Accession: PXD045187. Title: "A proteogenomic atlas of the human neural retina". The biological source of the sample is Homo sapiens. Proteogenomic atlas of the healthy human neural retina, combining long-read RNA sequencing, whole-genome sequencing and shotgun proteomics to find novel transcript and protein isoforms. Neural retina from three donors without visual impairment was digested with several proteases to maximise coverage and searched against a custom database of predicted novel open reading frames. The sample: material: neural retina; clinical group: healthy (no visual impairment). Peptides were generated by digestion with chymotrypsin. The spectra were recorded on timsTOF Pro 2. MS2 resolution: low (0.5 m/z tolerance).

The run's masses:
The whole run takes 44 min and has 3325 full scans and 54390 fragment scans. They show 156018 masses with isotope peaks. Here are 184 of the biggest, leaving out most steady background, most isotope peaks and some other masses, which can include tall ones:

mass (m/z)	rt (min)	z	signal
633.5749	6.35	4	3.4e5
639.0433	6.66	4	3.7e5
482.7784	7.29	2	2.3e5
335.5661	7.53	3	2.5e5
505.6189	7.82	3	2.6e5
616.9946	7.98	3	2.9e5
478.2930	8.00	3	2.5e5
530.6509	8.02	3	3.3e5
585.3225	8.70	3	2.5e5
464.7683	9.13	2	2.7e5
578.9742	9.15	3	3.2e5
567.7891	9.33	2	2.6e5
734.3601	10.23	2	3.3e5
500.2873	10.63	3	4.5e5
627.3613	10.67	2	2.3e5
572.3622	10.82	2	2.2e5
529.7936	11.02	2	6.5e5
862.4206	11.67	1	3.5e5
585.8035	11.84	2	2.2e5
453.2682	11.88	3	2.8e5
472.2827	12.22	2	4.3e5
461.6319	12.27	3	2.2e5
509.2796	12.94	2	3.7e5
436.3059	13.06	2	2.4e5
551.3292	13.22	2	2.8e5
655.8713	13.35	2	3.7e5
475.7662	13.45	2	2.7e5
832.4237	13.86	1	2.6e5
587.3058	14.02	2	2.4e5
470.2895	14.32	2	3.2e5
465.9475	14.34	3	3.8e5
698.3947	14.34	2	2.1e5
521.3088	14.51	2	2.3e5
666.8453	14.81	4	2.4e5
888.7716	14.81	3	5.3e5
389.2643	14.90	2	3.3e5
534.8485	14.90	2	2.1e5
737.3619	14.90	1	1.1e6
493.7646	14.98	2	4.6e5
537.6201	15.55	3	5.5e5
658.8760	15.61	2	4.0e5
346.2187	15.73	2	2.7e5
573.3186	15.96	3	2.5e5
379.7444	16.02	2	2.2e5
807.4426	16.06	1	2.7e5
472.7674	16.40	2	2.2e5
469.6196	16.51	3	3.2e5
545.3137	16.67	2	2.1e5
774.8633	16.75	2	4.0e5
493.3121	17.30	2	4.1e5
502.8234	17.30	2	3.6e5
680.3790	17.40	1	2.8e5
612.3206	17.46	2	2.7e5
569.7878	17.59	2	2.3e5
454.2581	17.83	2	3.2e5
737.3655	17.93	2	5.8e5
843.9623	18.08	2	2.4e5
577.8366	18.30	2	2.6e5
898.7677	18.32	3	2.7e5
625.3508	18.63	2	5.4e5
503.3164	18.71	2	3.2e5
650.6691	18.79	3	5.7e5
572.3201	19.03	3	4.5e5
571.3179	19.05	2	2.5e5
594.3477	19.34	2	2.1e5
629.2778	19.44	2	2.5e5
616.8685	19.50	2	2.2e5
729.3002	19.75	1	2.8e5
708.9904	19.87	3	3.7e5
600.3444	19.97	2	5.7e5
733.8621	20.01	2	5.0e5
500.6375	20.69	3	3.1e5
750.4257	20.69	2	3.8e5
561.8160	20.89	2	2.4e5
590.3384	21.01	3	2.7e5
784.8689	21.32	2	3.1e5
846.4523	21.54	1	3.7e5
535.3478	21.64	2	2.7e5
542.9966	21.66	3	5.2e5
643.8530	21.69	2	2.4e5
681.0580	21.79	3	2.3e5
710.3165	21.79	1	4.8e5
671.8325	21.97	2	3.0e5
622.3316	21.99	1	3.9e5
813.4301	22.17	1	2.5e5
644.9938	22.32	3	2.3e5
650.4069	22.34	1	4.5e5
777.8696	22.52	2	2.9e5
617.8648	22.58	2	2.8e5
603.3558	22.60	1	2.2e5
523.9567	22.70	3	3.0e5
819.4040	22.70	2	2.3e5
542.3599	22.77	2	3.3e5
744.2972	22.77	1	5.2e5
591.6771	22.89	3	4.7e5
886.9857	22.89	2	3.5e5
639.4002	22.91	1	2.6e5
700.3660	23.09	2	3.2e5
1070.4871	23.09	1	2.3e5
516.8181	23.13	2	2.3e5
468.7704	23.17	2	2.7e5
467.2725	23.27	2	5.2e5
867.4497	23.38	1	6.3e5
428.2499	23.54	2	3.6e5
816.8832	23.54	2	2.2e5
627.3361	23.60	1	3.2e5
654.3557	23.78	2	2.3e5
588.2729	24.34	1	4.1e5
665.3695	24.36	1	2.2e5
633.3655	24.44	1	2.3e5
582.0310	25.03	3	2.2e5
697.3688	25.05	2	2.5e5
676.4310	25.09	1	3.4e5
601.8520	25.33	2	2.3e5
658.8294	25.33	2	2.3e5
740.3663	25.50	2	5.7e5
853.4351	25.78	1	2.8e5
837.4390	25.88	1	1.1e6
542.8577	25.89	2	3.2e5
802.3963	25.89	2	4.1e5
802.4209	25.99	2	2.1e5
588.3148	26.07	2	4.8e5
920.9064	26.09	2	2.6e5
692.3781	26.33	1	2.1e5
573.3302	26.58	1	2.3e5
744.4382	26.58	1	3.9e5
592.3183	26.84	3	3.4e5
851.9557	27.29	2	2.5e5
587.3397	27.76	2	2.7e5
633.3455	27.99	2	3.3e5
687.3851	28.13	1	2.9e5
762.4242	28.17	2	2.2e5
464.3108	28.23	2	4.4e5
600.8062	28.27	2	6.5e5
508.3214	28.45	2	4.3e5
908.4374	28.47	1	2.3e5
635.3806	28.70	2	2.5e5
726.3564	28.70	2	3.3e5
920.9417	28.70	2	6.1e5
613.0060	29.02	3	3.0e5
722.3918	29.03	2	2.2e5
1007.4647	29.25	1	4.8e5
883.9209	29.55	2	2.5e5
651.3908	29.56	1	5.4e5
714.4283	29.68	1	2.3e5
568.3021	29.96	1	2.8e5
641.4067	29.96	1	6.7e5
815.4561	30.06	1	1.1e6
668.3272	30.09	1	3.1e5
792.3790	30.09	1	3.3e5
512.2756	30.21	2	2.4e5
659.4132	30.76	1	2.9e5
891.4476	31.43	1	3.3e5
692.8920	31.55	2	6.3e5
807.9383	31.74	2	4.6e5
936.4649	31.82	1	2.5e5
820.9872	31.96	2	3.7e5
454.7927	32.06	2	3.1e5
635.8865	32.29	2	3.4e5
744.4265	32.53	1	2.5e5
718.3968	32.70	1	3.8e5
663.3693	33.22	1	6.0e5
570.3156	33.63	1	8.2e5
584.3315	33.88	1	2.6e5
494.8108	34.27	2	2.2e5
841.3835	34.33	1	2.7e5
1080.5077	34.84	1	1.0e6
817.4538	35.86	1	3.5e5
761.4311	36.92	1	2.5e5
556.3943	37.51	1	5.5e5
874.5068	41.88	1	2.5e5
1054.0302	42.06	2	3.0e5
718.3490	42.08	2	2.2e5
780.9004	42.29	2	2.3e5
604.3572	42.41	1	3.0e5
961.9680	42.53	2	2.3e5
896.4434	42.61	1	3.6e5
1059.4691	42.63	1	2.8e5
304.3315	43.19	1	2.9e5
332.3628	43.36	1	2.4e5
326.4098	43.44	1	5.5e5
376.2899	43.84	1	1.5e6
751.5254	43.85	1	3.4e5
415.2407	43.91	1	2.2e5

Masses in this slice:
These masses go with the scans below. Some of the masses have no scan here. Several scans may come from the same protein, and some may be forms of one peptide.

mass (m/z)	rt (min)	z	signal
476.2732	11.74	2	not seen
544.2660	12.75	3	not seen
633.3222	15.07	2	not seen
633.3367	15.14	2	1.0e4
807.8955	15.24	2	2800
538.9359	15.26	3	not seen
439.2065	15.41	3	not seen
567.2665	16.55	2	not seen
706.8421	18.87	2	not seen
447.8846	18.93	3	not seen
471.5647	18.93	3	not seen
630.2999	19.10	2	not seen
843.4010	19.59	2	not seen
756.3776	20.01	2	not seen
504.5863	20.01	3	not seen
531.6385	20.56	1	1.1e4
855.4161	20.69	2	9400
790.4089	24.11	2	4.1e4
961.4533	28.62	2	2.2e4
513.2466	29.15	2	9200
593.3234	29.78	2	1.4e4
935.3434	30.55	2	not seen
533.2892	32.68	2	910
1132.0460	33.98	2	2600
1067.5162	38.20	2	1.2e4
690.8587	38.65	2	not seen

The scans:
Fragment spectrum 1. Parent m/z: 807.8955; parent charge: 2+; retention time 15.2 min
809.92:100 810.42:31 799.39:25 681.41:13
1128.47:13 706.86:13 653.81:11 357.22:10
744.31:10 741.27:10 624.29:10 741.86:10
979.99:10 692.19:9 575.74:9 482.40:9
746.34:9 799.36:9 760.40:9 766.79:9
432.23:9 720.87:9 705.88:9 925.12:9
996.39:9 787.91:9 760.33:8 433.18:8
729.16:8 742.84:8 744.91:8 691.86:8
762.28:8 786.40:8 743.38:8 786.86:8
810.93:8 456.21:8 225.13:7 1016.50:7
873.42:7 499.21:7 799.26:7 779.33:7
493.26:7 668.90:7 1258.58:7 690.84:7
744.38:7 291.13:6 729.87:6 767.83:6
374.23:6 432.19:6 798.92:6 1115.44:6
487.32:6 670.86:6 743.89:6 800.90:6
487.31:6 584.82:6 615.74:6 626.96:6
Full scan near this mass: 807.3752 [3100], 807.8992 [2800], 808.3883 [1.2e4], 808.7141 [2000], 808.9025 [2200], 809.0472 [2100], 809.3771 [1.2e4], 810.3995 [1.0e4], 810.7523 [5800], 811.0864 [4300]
Fragment ions: y3 +RAQ = 374.23, y4 +L = 487.32, y6 +QE = 744.31, y7 +E = 873.42, y12^2 = 729.87, b9 = 1128.47, y3-NH3 = 357.22, y12-H2O^2 = 720.87, a4 = 456.21, parent-H2O^2 = 798.92
Sequences that fit: {"RMVPEEEQELRAQ": "40%"}

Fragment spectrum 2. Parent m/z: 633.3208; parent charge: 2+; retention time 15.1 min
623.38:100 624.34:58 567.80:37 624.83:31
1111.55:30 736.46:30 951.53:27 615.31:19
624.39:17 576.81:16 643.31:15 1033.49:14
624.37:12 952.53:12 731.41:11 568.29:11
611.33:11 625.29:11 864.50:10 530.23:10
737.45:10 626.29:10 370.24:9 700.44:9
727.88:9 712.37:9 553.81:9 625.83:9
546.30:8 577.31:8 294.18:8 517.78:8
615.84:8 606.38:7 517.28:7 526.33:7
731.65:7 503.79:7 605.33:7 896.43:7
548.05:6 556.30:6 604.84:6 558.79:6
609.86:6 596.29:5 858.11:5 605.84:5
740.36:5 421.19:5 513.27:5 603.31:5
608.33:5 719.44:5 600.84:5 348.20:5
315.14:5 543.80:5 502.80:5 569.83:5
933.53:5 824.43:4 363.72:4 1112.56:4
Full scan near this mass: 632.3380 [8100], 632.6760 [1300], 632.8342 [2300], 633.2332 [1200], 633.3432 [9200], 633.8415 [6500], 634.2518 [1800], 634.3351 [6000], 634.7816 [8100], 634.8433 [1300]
Fragment ions: y3 +HTL = 370.24, y4 +R = 526.33, y5 +P = 623.38, y6 +L = 736.46, y7 +Q = 864.50, y8 +S = 951.53, y9 +C[+57.0215] = 1111.55, y9^2 = 556.30, y10^2 +P = 604.84, b3 +GPC[+57.0215] = 315.14, b5 +SQ = 530.23, b6 +L = 643.31, b7 +P = 740.36, b8 +R = 896.43, b9 +H = 1033.49, b10^2 +T = 567.80, y5-H2O = 605.33, y5-NH3 = 606.38, y6-NH3 = 719.44, y8-H2O = 933.53, b5-NH3 = 513.27, a6 = 615.31, a7 = 712.37, y6 13C = 737.45, y8 13C = 952.53, y9 13C = 1112.56
Sequences that fit: {"GPC[+57.0215]SQLPRHTL": "99%"}

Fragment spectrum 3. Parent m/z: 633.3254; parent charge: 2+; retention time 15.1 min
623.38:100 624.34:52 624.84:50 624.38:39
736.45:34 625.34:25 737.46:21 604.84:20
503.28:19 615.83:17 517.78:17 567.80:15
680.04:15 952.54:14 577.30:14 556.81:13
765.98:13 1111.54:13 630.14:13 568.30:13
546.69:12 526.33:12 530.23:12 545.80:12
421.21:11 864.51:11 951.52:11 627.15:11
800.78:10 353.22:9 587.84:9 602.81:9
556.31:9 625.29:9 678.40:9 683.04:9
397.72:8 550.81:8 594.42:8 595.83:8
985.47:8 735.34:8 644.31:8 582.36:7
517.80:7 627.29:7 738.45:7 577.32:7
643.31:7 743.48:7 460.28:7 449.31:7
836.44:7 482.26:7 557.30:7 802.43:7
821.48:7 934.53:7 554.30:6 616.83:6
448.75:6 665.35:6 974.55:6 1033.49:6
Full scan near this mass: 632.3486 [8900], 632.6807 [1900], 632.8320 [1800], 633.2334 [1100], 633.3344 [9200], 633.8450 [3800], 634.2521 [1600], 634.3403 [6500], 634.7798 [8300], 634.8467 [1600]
The same precursor as scan 2 and at about the same time. Shared peaks include that scan's y4, y5, y6, y7, y8, y9, y9^2 and y10^2.
Fragment ions: y4 = 526.33, y5 +P = 623.38, y6 +L = 736.45, y7 +Q = 864.51, y8 +S = 951.52, y9 +C[+57.0215] = 1111.54, y9^2 = 556.31, y10^2 +P = 604.84, b5 = 530.23, b6 +L = 643.31, b9 +PRH = 1033.49, b10^2 +T = 567.80, y3-NH3 = 353.22, y8-NH3 = 934.53, y10-H2O^2 = 595.83, y6 13C = 737.46
Sequences that fit: {"GPC[+57.0215]SQLPRHTL": "99%"}

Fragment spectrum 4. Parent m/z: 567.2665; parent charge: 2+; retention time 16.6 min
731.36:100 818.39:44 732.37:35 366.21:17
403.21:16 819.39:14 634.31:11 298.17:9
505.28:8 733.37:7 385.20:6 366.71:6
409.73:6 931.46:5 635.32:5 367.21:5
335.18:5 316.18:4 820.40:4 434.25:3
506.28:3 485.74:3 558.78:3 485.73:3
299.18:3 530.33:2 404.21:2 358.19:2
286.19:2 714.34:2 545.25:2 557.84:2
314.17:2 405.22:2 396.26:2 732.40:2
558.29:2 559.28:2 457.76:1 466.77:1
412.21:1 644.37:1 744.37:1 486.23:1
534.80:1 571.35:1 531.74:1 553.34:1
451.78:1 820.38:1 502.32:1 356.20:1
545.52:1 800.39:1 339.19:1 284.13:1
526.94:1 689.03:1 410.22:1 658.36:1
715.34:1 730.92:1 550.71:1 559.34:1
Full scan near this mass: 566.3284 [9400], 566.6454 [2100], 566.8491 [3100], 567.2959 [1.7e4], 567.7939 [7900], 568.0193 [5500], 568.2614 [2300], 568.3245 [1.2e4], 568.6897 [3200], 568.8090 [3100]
Fragment ions: y2 +RC[+57.0215] = 335.18, y3 +V = 434.25, y4 +A = 505.28, y5 +E = 634.31, y6 +P = 731.36, y6^2 = 366.21, y7 +S = 818.39, y7^2 = 409.73, y8 +L = 931.46, b3 +DSL = 316.18, b4 +S = 403.21, y6-NH3 = 714.34, b3-H2O = 298.17, b4-H2O = 385.20, b4 13C = 404.21, y4 13C = 506.28, y5 13C = 635.32, y6-NH3 13C = 715.34, y6 13C = 732.37, y7 13C = 819.39
Sequences that fit: {"DSLSPEAVRC[+57.0215]": "99%"}

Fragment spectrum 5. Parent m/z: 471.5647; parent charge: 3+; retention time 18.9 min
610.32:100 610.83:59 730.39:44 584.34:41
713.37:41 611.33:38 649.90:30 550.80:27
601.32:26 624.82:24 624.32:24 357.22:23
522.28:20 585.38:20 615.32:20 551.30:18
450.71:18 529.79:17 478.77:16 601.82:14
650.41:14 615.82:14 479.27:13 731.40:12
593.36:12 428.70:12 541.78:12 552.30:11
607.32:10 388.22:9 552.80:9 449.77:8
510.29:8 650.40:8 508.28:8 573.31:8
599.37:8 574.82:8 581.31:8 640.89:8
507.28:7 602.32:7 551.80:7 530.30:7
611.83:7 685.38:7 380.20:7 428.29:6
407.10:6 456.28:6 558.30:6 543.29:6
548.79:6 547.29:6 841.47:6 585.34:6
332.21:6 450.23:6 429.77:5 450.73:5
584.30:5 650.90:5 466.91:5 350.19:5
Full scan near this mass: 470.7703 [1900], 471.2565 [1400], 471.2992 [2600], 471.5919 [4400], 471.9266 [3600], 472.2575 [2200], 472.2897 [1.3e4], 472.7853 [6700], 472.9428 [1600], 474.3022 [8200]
Fragment ions: b4 = 456.28, b5 +Q = 584.34, b6 +E = 713.37, b7 +K = 841.47, b8^2 +D = 478.77, b9^2 +S = 522.28, b10^2 +G = 550.80, b11^2 +F = 624.32, b3 or b6^2 = 357.22, b5 13C = 585.34
Sequences that fit: {"AERVQEKDSGFF": "99%"}

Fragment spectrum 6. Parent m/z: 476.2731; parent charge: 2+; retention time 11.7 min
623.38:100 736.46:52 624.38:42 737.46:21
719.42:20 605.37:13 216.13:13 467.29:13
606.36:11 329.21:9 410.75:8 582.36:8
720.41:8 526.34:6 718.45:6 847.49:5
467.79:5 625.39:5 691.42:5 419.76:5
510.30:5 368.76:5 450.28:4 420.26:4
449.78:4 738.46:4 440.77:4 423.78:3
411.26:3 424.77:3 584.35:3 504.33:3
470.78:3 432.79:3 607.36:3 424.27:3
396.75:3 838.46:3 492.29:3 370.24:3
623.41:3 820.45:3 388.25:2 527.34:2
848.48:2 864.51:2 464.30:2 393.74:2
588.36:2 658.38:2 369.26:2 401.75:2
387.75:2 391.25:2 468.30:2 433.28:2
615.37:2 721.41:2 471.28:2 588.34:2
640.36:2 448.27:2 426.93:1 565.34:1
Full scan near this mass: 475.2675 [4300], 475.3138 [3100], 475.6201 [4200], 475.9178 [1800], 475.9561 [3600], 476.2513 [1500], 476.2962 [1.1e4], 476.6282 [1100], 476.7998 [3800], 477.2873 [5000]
Relative to scan 2, this peptide measures about 314.10 Da lighter. Recurring here: scan 2's y3, y4, y5, y6 and y7. Moved by the same mass, divided by the ion's charge: scan 2's b5 to 216.13 (b2 here), b6 to 329.21 (b3 here), b8 to 582.36 (b5 here), b9 to 719.42 (b6 here), b10^2 to 410.75 (b7^2 here).
Fragment ions: y3 +HTL = 370.24, y4 +R = 526.34, y5 +P = 623.38, y6 +L = 736.46, y6^2 = 368.76, y7 +Q = 864.51, y7^2 = 432.79, b2 +SQ = 216.13, b3 +L = 329.21, b5 +PR = 582.36, b6 +H = 719.42, b7 +T = 820.45, b7^2 = 410.75, y5-H2O = 605.37, y6-H2O = 718.45, y7-NH3 = 847.49, a6 = 691.42, parent-H2O^2 = 467.29, y4 13C = 527.34, b6 13C = 720.41, y6 13C = 737.46, y7-NH3 13C = 848.48
Sequences that fit: {"SQLPRHTL": "99%"}

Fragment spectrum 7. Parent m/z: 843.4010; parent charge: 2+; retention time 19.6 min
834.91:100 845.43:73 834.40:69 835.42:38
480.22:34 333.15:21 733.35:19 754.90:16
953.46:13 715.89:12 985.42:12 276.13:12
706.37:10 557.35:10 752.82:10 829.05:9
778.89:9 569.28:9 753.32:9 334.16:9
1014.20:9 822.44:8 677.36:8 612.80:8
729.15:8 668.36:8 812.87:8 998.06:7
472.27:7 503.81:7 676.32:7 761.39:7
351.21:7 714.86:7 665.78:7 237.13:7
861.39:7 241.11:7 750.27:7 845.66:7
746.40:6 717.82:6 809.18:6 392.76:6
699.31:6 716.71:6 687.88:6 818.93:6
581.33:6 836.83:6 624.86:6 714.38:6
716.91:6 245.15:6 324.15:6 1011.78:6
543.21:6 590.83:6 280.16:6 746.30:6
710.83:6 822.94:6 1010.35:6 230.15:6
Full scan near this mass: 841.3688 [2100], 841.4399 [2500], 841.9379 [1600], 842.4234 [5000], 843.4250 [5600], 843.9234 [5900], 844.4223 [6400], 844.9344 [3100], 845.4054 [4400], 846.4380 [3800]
Fragment ions: y2 +PC[+57.0215] = 276.13, y3 +G = 333.15, y4 +F = 480.22, y6 +PV = 676.32, y7 +G = 733.35, y9 +DH = 985.42, y10^2 +K = 557.35, y13^2 +LTT = 714.86, y14^2 +Q = 778.89, b4 = 472.27, b8 = 953.46, b2-NH3 = 241.11, a2 = 230.15, parent-H2O^2 = 834.40
Sequences that fit: {"EQLTTKDHGPVFGPC[+57.0215]": "99%"}

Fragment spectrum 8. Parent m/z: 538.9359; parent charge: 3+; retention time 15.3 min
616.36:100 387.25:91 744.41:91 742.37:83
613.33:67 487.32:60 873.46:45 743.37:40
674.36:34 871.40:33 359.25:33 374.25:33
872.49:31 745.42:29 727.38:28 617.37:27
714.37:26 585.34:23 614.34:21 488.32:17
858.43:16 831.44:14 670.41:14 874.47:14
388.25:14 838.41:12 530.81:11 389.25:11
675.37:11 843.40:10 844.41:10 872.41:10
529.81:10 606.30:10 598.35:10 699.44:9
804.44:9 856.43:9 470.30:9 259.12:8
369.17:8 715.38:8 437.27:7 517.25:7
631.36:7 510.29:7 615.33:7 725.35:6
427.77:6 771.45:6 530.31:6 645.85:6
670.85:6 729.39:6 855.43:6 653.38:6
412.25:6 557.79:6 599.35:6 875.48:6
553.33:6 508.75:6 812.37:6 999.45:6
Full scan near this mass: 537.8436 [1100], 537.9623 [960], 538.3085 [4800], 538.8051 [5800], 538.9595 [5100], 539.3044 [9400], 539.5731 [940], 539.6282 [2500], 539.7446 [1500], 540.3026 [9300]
Fragment ions: y3 +RAQ = 374.25, y4 +L = 487.32, y5 +E = 616.36, y6 +Q = 744.41, y7 +E = 873.46, y7^2 = 437.27, b3 +RMV = 387.25, b5 +PE = 613.33, b6 +E = 742.37, b7 +E = 871.40, b8 +Q = 999.45, b11^2 +ELR = 699.44, y4-NH3 = 470.30, y5-H2O = 598.35, y6-NH3 = 727.38, y7-H2O = 855.43, y7-NH3 = 856.43, b3-H2O = 369.17, b6-NH3 = 725.35, a3 = 359.25, a5 = 585.34, b3 13C = 388.25, y4 13C = 488.32, b5 13C = 614.34, y5 13C = 617.37, b6 13C = 743.37, y6 13C = 745.42, b7 13C = 872.41, y7 13C = 874.47
Sequences that fit: {"RMVPEEEQELRAQ": "99%"}

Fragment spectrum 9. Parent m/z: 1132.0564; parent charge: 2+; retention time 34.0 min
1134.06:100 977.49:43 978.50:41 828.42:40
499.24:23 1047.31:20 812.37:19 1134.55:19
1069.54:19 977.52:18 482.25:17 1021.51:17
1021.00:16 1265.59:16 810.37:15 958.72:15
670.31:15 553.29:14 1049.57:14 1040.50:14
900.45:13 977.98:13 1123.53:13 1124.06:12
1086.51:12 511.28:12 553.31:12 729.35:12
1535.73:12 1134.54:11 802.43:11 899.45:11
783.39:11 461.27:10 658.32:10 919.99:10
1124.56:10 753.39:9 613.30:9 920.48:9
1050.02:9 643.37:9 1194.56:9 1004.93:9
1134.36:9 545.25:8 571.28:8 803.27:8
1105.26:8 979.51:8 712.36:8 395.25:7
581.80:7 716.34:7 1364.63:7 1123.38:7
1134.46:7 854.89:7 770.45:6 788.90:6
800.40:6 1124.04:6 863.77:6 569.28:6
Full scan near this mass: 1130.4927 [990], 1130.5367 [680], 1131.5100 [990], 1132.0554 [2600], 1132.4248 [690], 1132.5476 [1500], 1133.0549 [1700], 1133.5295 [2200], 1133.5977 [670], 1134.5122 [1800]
Fragment ions: y5 = 553.29, y10 = 1194.56, y11 +A = 1265.59, y12 +V = 1364.63, b6 = 545.25, b7 +L = 658.32, b8 +A = 729.35, b9 +V = 828.42, b10 +A = 899.45, b12 +VA = 1069.54, b18^2 = 919.99, b19^2 +D = 977.49, b20^2 +S = 1021.00, b21^2 +G = 1049.57, b8-NH3 = 712.36, a9 = 800.40, y7 or b9-H2O = 810.37, parent-NH3^2 = 1124.04
Sequences that fit: {"AASGEELAVAVAERVQEKDSGF": "99%"}

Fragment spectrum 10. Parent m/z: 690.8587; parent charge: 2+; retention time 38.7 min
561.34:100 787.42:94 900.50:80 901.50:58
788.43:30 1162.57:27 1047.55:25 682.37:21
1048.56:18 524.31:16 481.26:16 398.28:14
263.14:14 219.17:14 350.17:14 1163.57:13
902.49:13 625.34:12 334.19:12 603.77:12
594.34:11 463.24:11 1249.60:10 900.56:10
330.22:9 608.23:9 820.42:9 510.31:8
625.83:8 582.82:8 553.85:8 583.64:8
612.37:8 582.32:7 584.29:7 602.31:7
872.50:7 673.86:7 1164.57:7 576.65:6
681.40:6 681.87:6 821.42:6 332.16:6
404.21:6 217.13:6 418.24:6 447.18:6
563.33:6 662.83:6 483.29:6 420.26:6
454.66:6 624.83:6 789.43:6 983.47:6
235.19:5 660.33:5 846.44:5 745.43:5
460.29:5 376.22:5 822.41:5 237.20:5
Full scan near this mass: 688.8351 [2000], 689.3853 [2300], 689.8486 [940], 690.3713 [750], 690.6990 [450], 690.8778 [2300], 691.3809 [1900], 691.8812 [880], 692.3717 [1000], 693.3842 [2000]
Fragment ions: y2 +SL = 219.17, y3 +D = 334.19, y4 +F = 481.26, y5 +L = 594.34, y7 +PE = 820.42, y8 +Y = 983.47, b3 +RLQ = 398.28, b4 +Y = 561.34, b6 +PE = 787.42, b7 +L = 900.50, b8 +F = 1047.55, b8^2 = 524.31, b9 +D = 1162.57, b10 +S = 1249.60, b10^2 = 625.34, y4-H2O = 463.24, a7 = 872.50, parent-H2O^2 = 681.87, b6 13C = 788.43, b8 13C = 1048.56, b9 13C = 1163.57
Sequences that fit: {"RLQYPELFDSL": "99%"}

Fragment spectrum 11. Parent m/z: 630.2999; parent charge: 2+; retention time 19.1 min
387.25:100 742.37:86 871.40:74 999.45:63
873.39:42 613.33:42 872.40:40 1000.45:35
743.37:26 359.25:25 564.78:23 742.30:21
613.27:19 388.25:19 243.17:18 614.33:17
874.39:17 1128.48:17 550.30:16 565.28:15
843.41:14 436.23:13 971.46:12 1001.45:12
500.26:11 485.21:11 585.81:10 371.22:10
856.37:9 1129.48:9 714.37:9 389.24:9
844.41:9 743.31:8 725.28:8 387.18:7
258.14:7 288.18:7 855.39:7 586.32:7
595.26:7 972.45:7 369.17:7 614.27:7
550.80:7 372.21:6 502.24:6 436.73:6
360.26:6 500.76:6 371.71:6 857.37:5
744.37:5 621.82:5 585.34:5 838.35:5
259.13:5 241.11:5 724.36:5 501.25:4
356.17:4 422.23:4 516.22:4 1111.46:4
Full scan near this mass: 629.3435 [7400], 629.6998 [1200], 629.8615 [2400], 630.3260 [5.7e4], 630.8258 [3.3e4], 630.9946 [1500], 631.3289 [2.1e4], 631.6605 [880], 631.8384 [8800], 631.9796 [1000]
Relative to scan 8, this peptide measures about 355.20 Da lighter. Shared peaks include scan 8's b3, b5, b6, b7 and b8. Shifted by that mass: scan 8's y6 to 389.24 (y3 here).
Fragment ions: y3 +QEL = 389.24, y7 = 873.39, b2 +RM = 288.18, b3 +V = 387.25, b5 +PE = 613.33, b6 +E = 742.37, b7 +E = 871.40, b7^2 = 436.23, b8 +Q = 999.45, b9 +E = 1128.48, b9^2 = 564.78, y2-H2O = 243.17, y3-H2O = 371.22, y7-H2O = 855.39, y7-NH3 = 856.37, b3-H2O = 369.17, b5-H2O = 595.26, b6-H2O = 724.36, b6-NH3 = 725.28, b9-NH3 = 1111.46, a3 = 359.25, a5 = 585.34, a6 = 714.37, a7 = 843.41, a8 = 971.46, y4-H2O or b8^2 = 500.26, b3 13C = 388.25, b5 13C = 614.27, b6 13C = 743.31, y7-NH3 13C = 857.37, b7 13C = 872.40, y7 13C = 874.39, b8 13C = 1000.45, b9 13C = 1129.48
Sequences that fit: {"RMVPEEEQEL": "99%"}

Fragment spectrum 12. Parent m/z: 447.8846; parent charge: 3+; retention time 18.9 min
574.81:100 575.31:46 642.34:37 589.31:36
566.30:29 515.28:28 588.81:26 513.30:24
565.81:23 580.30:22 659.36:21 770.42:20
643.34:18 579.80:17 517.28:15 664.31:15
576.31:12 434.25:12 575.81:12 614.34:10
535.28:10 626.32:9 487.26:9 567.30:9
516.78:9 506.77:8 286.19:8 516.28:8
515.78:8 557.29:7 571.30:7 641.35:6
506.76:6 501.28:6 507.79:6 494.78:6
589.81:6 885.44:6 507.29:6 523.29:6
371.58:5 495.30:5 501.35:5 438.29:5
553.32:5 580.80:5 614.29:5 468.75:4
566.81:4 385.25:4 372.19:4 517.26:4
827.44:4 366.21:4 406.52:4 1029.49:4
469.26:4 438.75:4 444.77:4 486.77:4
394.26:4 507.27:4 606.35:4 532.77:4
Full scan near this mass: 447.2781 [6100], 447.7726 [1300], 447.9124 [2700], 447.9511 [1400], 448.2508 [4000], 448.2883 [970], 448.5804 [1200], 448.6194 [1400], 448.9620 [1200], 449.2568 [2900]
Against scan 5, this peptide measures about 71.04 Da lighter. Shifted by that mass, divided by the ion's charge: that scan's b4 to 385.25 (b3 here), b5 to 513.30 (b4 here), b6 to 642.34 (b5 here), b7 to 770.42 (b6 here), b9^2 to 486.77 (b8^2 here).
Fragment ions: b2 +ER = 286.19, b3 +V = 385.25, b4 +Q = 513.30, b5 +E = 642.34, b6 +K = 770.42, b7 +D = 885.44, b8^2 +S = 486.77, b9 +G = 1029.49, b9^2 = 515.28, b10^2 +F = 588.81, b4-H2O = 495.30, b7-H2O^2 = 434.25, b10-H2O^2 = 579.80, b5 13C = 643.34
Sequences that fit: {"ERVQEKDSGFF": "99%"}

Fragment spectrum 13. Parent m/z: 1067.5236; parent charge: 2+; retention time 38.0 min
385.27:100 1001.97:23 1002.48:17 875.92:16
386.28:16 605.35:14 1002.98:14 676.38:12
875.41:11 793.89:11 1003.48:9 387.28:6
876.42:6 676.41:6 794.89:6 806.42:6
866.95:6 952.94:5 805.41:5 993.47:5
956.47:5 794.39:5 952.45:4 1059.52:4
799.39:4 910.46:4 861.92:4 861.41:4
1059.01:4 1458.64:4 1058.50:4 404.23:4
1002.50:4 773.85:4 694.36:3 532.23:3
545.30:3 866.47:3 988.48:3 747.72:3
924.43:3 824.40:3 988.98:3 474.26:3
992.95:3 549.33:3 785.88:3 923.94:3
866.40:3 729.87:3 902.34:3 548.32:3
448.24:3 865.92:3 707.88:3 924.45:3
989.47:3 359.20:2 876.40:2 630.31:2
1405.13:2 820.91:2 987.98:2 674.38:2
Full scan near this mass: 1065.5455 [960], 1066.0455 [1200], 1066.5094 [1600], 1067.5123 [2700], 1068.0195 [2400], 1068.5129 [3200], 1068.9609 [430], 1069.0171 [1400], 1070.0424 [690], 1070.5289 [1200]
Fragment ions: y4 = 385.27, y5 +Y = 548.32, y6 +G = 605.35, y7 +A = 676.38, y8 +E = 805.41, b8 = 799.39, b13 = 1458.64, b15^2 +AG = 793.89, b16^2 +Y = 875.41, b19^2 +PGV = 1001.97, parent-H2O^2 = 1058.50, y4 13C = 386.28
Sequences that fit: {"DSLSPEAVRC[+57.0215]TIEAGYPGVL": "99%"}

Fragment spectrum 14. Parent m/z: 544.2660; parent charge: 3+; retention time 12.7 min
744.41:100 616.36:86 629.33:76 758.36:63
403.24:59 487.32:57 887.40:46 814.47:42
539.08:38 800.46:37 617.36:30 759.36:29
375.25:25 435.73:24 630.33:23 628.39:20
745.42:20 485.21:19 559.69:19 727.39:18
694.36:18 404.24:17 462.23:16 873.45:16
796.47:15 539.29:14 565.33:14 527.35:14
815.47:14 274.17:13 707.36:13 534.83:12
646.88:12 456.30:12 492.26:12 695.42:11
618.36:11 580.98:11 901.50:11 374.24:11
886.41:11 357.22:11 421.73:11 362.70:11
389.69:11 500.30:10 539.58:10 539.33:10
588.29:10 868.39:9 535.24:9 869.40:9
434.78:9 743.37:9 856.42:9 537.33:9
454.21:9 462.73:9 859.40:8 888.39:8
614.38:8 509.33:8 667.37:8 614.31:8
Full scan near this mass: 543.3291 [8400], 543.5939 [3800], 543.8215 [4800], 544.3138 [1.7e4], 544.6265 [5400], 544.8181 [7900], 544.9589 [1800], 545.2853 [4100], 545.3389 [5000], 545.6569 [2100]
Compared with scan 8, the neutral mass is about 15.99 Da heavier. Recurring here: that scan's y3, y4, y5, y6 and y7. Shifted by that mass, divided by the ion's charge: scan 8's b3 to 403.24, b6 to 758.36, b7 to 887.40, b11^2 to 707.36.
Fragment ions: y3 +RAQ = 374.24, y4 +L = 487.32, y5 +E = 616.36, y6 +Q = 744.41, y7 +E = 873.45, b3 +RM[+15.9949]V = 403.24, b4 +P = 500.30, b6 +EE = 758.36, b7 +E = 887.40, b11^2 = 707.36, y3-NH3 = 357.22, a3 = 375.25, b5 or b10^2 = 629.33, b3 13C = 404.24, y5 13C = 617.36, y6 13C = 745.42, b6 13C = 759.36, b7 13C = 888.39
Sequences that fit: {"RM[+15.9949]VPEEEQELRAQ": "99%"}

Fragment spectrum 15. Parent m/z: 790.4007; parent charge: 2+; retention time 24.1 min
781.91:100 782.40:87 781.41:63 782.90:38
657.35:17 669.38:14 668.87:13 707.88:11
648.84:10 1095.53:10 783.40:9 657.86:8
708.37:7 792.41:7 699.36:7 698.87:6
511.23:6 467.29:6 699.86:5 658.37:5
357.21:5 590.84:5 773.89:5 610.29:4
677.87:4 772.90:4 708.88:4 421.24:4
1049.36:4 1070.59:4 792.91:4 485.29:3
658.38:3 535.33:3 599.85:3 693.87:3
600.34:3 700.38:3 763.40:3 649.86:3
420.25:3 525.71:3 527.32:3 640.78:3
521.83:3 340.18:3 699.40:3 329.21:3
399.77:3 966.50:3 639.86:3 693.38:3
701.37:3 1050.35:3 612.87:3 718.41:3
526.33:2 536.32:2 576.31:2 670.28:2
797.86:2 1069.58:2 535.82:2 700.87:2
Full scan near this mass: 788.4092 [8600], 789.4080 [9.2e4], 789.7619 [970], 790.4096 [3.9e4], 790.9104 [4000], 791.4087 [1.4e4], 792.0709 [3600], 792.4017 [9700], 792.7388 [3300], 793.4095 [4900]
Fragment ions: y4 = 511.23, y5 +V = 610.29, y8 +SRL = 966.50, y9 +E = 1095.53, y11^2 +LK = 668.87, b3 +QDL = 357.21, b4 +K = 485.29, b9 = 1069.58, b11^2 +ED = 657.35, b12^2 +T = 707.88, b3-NH3 = 340.18, b4-H2O = 467.29, a3 = 329.21, parent-H2O^2 = 781.41
Sequences that fit: {"QDLKESRLVEDTF": "99%"}

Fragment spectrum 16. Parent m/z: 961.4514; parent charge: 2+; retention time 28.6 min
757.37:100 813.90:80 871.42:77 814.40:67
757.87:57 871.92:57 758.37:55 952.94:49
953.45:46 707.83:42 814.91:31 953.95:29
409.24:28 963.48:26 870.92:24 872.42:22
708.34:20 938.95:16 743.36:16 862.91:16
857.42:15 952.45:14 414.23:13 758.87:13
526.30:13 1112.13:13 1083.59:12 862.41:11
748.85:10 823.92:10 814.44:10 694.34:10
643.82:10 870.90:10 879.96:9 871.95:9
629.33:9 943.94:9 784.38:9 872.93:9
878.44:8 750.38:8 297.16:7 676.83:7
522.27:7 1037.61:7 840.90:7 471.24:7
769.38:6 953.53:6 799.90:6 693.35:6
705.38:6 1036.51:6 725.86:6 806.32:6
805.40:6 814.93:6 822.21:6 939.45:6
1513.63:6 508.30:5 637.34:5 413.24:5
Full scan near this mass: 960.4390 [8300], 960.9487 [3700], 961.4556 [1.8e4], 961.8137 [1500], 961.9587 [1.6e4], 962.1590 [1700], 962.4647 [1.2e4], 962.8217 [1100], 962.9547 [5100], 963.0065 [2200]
Fragment ions: y3 +INY = 409.24, y5 +EV = 637.34, b4 = 413.24, b5 +L = 526.30, b7 +NE = 769.38, b9^2 +HH = 522.27, b12^2 +QNE = 707.83, b13 +V = 1513.63, b13^2 = 757.37, b14^2 +I = 813.90, b15^2 +N = 870.92, y7-NH3 = 862.41, a8 = 878.44, parent-H2O^2 = 952.45
Sequences that fit: {"[+42.0106]-AELGLNEHHQNEVINY": "99%"}

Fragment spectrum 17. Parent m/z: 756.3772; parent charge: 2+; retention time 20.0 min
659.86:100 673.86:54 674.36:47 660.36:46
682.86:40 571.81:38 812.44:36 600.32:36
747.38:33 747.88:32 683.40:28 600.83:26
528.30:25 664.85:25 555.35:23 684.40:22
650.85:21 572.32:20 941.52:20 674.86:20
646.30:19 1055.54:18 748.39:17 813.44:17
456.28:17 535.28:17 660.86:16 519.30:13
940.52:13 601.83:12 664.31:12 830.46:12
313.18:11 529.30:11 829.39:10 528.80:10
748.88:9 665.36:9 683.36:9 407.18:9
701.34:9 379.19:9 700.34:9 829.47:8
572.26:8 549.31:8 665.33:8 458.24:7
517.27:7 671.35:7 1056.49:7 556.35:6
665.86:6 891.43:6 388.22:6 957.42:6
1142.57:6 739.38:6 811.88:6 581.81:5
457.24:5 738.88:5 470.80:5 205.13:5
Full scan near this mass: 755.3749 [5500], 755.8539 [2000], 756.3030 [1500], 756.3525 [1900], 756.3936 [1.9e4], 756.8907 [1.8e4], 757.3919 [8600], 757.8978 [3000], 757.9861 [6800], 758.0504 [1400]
Against scan 5, this peptide measures about 99.07 Da heavier. Shifted by that mass, divided by the ion's charge: scan 5's b4 to 555.35 (b5 here), b5 to 683.40 (b6 here), b6 to 812.44 (b7 here), b7 to 940.52 (b8 here), b9^2 to 571.81 (b10^2 here).
Fragment ions: y2 +FF = 313.18, y4 +SG = 457.24, y5 +D = 572.32, y6 +K = 700.34, y7 +E = 829.39, y8 +Q = 957.42, y11^2 +ERV = 671.35, b4 = 456.28, b5 +V = 555.35, b6 +Q = 683.40, b7 +E = 812.44, b8 +K = 940.52, b9 +D = 1055.54, b10 +S = 1142.57, b10^2 = 571.81, b11^2 +G = 600.32, b12^2 +F = 673.86, parent-H2O^2 = 747.38, b5 13C = 556.35, b7 13C = 813.44
Sequences that fit: {"VAERVQEKDSGFF": "99%"}

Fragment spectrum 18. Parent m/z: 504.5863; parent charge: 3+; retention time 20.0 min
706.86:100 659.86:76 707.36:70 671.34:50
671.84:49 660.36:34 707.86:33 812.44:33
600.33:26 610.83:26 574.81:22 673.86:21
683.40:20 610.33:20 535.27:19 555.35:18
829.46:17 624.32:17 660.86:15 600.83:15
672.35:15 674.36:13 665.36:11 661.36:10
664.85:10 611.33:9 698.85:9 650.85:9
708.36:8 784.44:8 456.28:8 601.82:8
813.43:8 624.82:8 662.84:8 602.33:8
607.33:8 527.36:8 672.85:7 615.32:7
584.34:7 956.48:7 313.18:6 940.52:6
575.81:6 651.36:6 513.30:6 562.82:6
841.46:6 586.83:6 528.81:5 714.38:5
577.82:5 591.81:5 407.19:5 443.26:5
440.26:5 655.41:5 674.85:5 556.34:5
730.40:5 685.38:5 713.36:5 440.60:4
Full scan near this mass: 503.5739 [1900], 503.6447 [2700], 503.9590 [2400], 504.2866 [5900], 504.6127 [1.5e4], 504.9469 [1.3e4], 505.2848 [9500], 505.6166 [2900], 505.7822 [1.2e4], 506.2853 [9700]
Same neutral mass as scan 17, in a different charge state and at about the same time. Recurring here: that scan's b6, b7, b8, b11^2, b12^2, y2, y7 and y11^2.
Fragment ions: y2 +FF = 313.18, y7 = 829.46, y11^2 = 671.34, y12^2 +A = 706.86, b4 = 456.28, b5 +V = 555.35, b6 +Q = 683.40, b7 +E = 812.44, b8 +K = 940.52, b11^2 +DSG = 600.33, b12^2 +F = 673.86, b12-H2O^2 = 664.85, b5 13C = 556.34, b7 13C = 813.43
Sequences that fit: {"VAERVQEKDSGFF": "99%"}

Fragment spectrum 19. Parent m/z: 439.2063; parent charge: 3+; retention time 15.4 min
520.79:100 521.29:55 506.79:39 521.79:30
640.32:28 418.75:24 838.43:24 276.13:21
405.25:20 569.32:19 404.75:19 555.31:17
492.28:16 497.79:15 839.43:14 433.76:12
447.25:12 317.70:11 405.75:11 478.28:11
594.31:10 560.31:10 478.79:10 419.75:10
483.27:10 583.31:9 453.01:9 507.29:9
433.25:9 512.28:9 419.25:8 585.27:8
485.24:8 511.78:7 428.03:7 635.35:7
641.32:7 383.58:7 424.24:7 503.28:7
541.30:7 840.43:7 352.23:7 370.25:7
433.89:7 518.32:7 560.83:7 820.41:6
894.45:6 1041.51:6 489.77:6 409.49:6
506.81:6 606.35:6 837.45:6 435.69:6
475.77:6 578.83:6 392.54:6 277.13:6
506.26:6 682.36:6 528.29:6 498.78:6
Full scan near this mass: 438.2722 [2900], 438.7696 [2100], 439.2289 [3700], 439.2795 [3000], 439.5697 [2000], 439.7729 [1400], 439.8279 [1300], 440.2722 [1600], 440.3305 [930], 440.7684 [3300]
Fragment ions: y2 +PC[+57.0215] = 276.13, y8^2 = 435.69, b5 = 583.31, b6 +G = 640.32, b8^2 +PV = 418.75, b9^2 +F = 492.28, b10^2 +G = 520.79, b11^2 +P = 569.32, b9-H2O^2 = 483.27, b11-H2O^2 = 560.31, a5 = 555.31, parent-H2O^3 = 433.25, b6 13C = 641.32
Sequences that fit: {"TTKDHGPVFGPC[+57.0215]": "99%"}

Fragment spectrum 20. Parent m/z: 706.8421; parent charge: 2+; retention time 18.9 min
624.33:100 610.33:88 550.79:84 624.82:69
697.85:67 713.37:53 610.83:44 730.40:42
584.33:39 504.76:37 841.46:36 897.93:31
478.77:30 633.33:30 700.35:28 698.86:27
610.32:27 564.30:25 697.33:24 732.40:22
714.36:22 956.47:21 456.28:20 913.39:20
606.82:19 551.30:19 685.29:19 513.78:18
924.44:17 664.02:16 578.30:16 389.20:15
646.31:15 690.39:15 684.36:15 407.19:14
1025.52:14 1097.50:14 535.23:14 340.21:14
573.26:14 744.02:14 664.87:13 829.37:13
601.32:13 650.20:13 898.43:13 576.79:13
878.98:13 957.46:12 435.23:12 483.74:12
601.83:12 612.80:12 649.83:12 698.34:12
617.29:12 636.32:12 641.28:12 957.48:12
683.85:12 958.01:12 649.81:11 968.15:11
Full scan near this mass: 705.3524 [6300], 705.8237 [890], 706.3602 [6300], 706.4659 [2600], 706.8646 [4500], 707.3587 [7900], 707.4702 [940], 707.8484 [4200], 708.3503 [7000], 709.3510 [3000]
The same neutral mass as scan 5, in a different charge state and at about the same time. Recurring here: scan 5's b4, b5, b6, b7, b8^2, b10^2 and b11^2.
Fragment ions: y6 = 700.35, y7 +E = 829.37, y8 +Q = 957.46, y10^2 +RV = 606.82, b4 = 456.28, b5 +Q = 584.33, b6 +E = 713.37, b7 +K = 841.46, b8 +D = 956.47, b8^2 = 478.77, b10^2 +SG = 550.79, b11^2 +F = 624.33, b3-NH3 = 340.21, b9-H2O = 1025.52, parent-H2O^2 = 697.85, b6 13C = 714.36
Sequences that fit: {"AERVQEKDSGFF": "99%"}

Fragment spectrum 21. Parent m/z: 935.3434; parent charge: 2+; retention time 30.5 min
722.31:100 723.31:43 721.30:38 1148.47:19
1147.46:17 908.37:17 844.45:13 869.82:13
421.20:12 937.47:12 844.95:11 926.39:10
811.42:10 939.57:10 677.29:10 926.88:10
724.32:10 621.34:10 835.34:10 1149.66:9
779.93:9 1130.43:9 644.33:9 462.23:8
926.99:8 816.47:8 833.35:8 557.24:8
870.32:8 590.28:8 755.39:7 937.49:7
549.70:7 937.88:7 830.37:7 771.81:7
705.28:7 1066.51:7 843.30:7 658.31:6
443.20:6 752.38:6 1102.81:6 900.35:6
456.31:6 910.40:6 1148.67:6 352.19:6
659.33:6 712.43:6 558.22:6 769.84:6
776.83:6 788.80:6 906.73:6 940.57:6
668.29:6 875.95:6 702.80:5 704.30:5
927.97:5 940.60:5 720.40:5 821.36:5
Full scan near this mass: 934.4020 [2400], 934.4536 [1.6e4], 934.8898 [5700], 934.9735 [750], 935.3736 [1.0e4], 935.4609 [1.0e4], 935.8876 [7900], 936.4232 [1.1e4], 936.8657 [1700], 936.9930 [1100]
Fragment ions: none made
Sequences that fit: none found

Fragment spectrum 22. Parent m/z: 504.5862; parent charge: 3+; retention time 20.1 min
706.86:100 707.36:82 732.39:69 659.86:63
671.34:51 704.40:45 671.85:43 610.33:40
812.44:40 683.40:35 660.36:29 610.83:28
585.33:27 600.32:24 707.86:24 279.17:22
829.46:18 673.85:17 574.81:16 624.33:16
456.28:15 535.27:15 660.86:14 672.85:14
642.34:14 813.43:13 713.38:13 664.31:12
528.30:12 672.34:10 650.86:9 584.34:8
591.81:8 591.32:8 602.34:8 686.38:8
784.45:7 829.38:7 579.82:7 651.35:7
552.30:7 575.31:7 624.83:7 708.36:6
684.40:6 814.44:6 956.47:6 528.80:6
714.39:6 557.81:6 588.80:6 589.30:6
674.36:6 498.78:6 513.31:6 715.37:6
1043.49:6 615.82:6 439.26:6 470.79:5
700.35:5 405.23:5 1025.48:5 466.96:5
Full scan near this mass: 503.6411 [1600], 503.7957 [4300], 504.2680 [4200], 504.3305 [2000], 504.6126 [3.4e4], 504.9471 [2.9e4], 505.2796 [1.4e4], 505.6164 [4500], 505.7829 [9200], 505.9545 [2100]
Same precursor as scan 18 and at about the same time. Shared peaks include scan 18's b4, b6, b7, b11^2, b12^2, y7, y11^2 and y12^2.
Fragment ions: y6 = 700.35, y7 +E = 829.46, y11^2 = 671.34, y12^2 +A = 706.86, b4 = 456.28, b6 +VQ = 683.40, b7 +E = 812.44, b9^2 +KD = 528.30, b11^2 +SG = 600.32, b12^2 +F = 673.85, b6 13C = 684.40, b7 13C = 813.43
Sequences that fit: {"VAERVQEKDSGFF": "99%"}

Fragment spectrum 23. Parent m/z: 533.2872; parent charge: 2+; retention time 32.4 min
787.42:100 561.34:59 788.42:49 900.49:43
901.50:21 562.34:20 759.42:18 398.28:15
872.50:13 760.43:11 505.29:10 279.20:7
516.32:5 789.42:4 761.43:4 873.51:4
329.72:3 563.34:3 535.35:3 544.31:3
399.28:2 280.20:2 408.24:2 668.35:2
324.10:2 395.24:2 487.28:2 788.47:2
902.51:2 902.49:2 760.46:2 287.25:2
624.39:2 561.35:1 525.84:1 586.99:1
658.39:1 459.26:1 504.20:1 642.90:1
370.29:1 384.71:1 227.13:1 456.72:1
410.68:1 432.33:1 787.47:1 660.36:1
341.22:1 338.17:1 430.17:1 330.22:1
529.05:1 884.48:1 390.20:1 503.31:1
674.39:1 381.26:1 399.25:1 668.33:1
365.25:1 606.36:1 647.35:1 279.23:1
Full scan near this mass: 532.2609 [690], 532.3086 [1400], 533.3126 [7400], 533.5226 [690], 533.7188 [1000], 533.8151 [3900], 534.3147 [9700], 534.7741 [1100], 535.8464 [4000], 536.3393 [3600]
Compared with scan 10, this peptide measures about 315.14 Da lighter. Shared peaks include scan 10's b3, b4, b6 and b7. Shifted by that mass: scan 10's y5 to 279.20 (y2 here), y7 to 505.29 (y4 here).
Fragment ions: y2 +LF = 279.20, y4 +PE = 505.29, b3 +RLQ = 398.28, b4 +Y = 561.34, b5^2 +P = 329.72, b6 +E = 787.42, b7 +L = 900.49, b4-NH3 = 544.31, a6 = 759.42, a7 = 872.50, b3 13C = 399.25, b7 13C = 901.50
Sequences that fit: {"RLQYPELF": "99%"}

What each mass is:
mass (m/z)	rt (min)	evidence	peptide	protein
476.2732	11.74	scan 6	SQLPRHTL	RLBP1
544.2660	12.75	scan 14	RM[+15.9949]VPEEEQELRAQ	RLBP1
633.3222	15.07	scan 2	GPC[+57.0215]SQLPRHTL	RLBP1
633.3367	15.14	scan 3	GPC[+57.0215]SQLPRHTL	RLBP1
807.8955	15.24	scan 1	RMVPEEEQELRAQ (only a guess)	RLBP1, if the peptide is right
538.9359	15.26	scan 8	RMVPEEEQELRAQ	RLBP1
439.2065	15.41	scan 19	TTKDHGPVFGPC[+57.0215]	RLBP1
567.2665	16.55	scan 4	DSLSPEAVRC[+57.0215]	RLBP1
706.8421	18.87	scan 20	AERVQEKDSGFF	RLBP1
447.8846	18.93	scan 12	ERVQEKDSGFF	RLBP1
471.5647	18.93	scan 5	AERVQEKDSGFF	RLBP1
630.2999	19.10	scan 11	RMVPEEEQEL	RLBP1
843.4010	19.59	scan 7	EQLTTKDHGPVFGPC[+57.0215]	RLBP1
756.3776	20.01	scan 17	VAERVQEKDSGFF	RLBP1
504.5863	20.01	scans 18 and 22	VAERVQEKDSGFF	RLBP1
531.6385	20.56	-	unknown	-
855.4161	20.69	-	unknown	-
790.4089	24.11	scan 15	QDLKESRLVEDTF	LZTFL1
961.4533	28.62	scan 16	[+42.0106]-AELGLNEHHQNEVINY	LZTFL1
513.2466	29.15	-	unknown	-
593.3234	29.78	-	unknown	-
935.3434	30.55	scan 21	unknown	-
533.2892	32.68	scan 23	RLQYPELF	RLBP1
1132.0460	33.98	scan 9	AASGEELAVAVAERVQEKDSGF	RLBP1
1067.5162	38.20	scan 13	DSLSPEAVRC[+57.0215]TIEAGYPGVL	RLBP1
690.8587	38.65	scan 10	RLQYPELFDSL	RLBP1

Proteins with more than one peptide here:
- Scans 2, 3, 4, 5, 6, 7, 8, 9, 10, 11, 12, 13, 14, 17, 18, 19, 20, 22 and 23: 14 peptides of Retinaldehyde-binding protein 1 (RLBP1, P12271). These scans cover residues 9-21, 23-45, 74-96 and 121-148 of its 317 residues. Scan 1 may belong here too.
- Scans 15 and 16: 2 peptides of Leucine zipper transcription factor-like protein 1 (LZTFL1, Q9NQ48). These scans cover residues 2-17 and 37-49 of its 299 residues.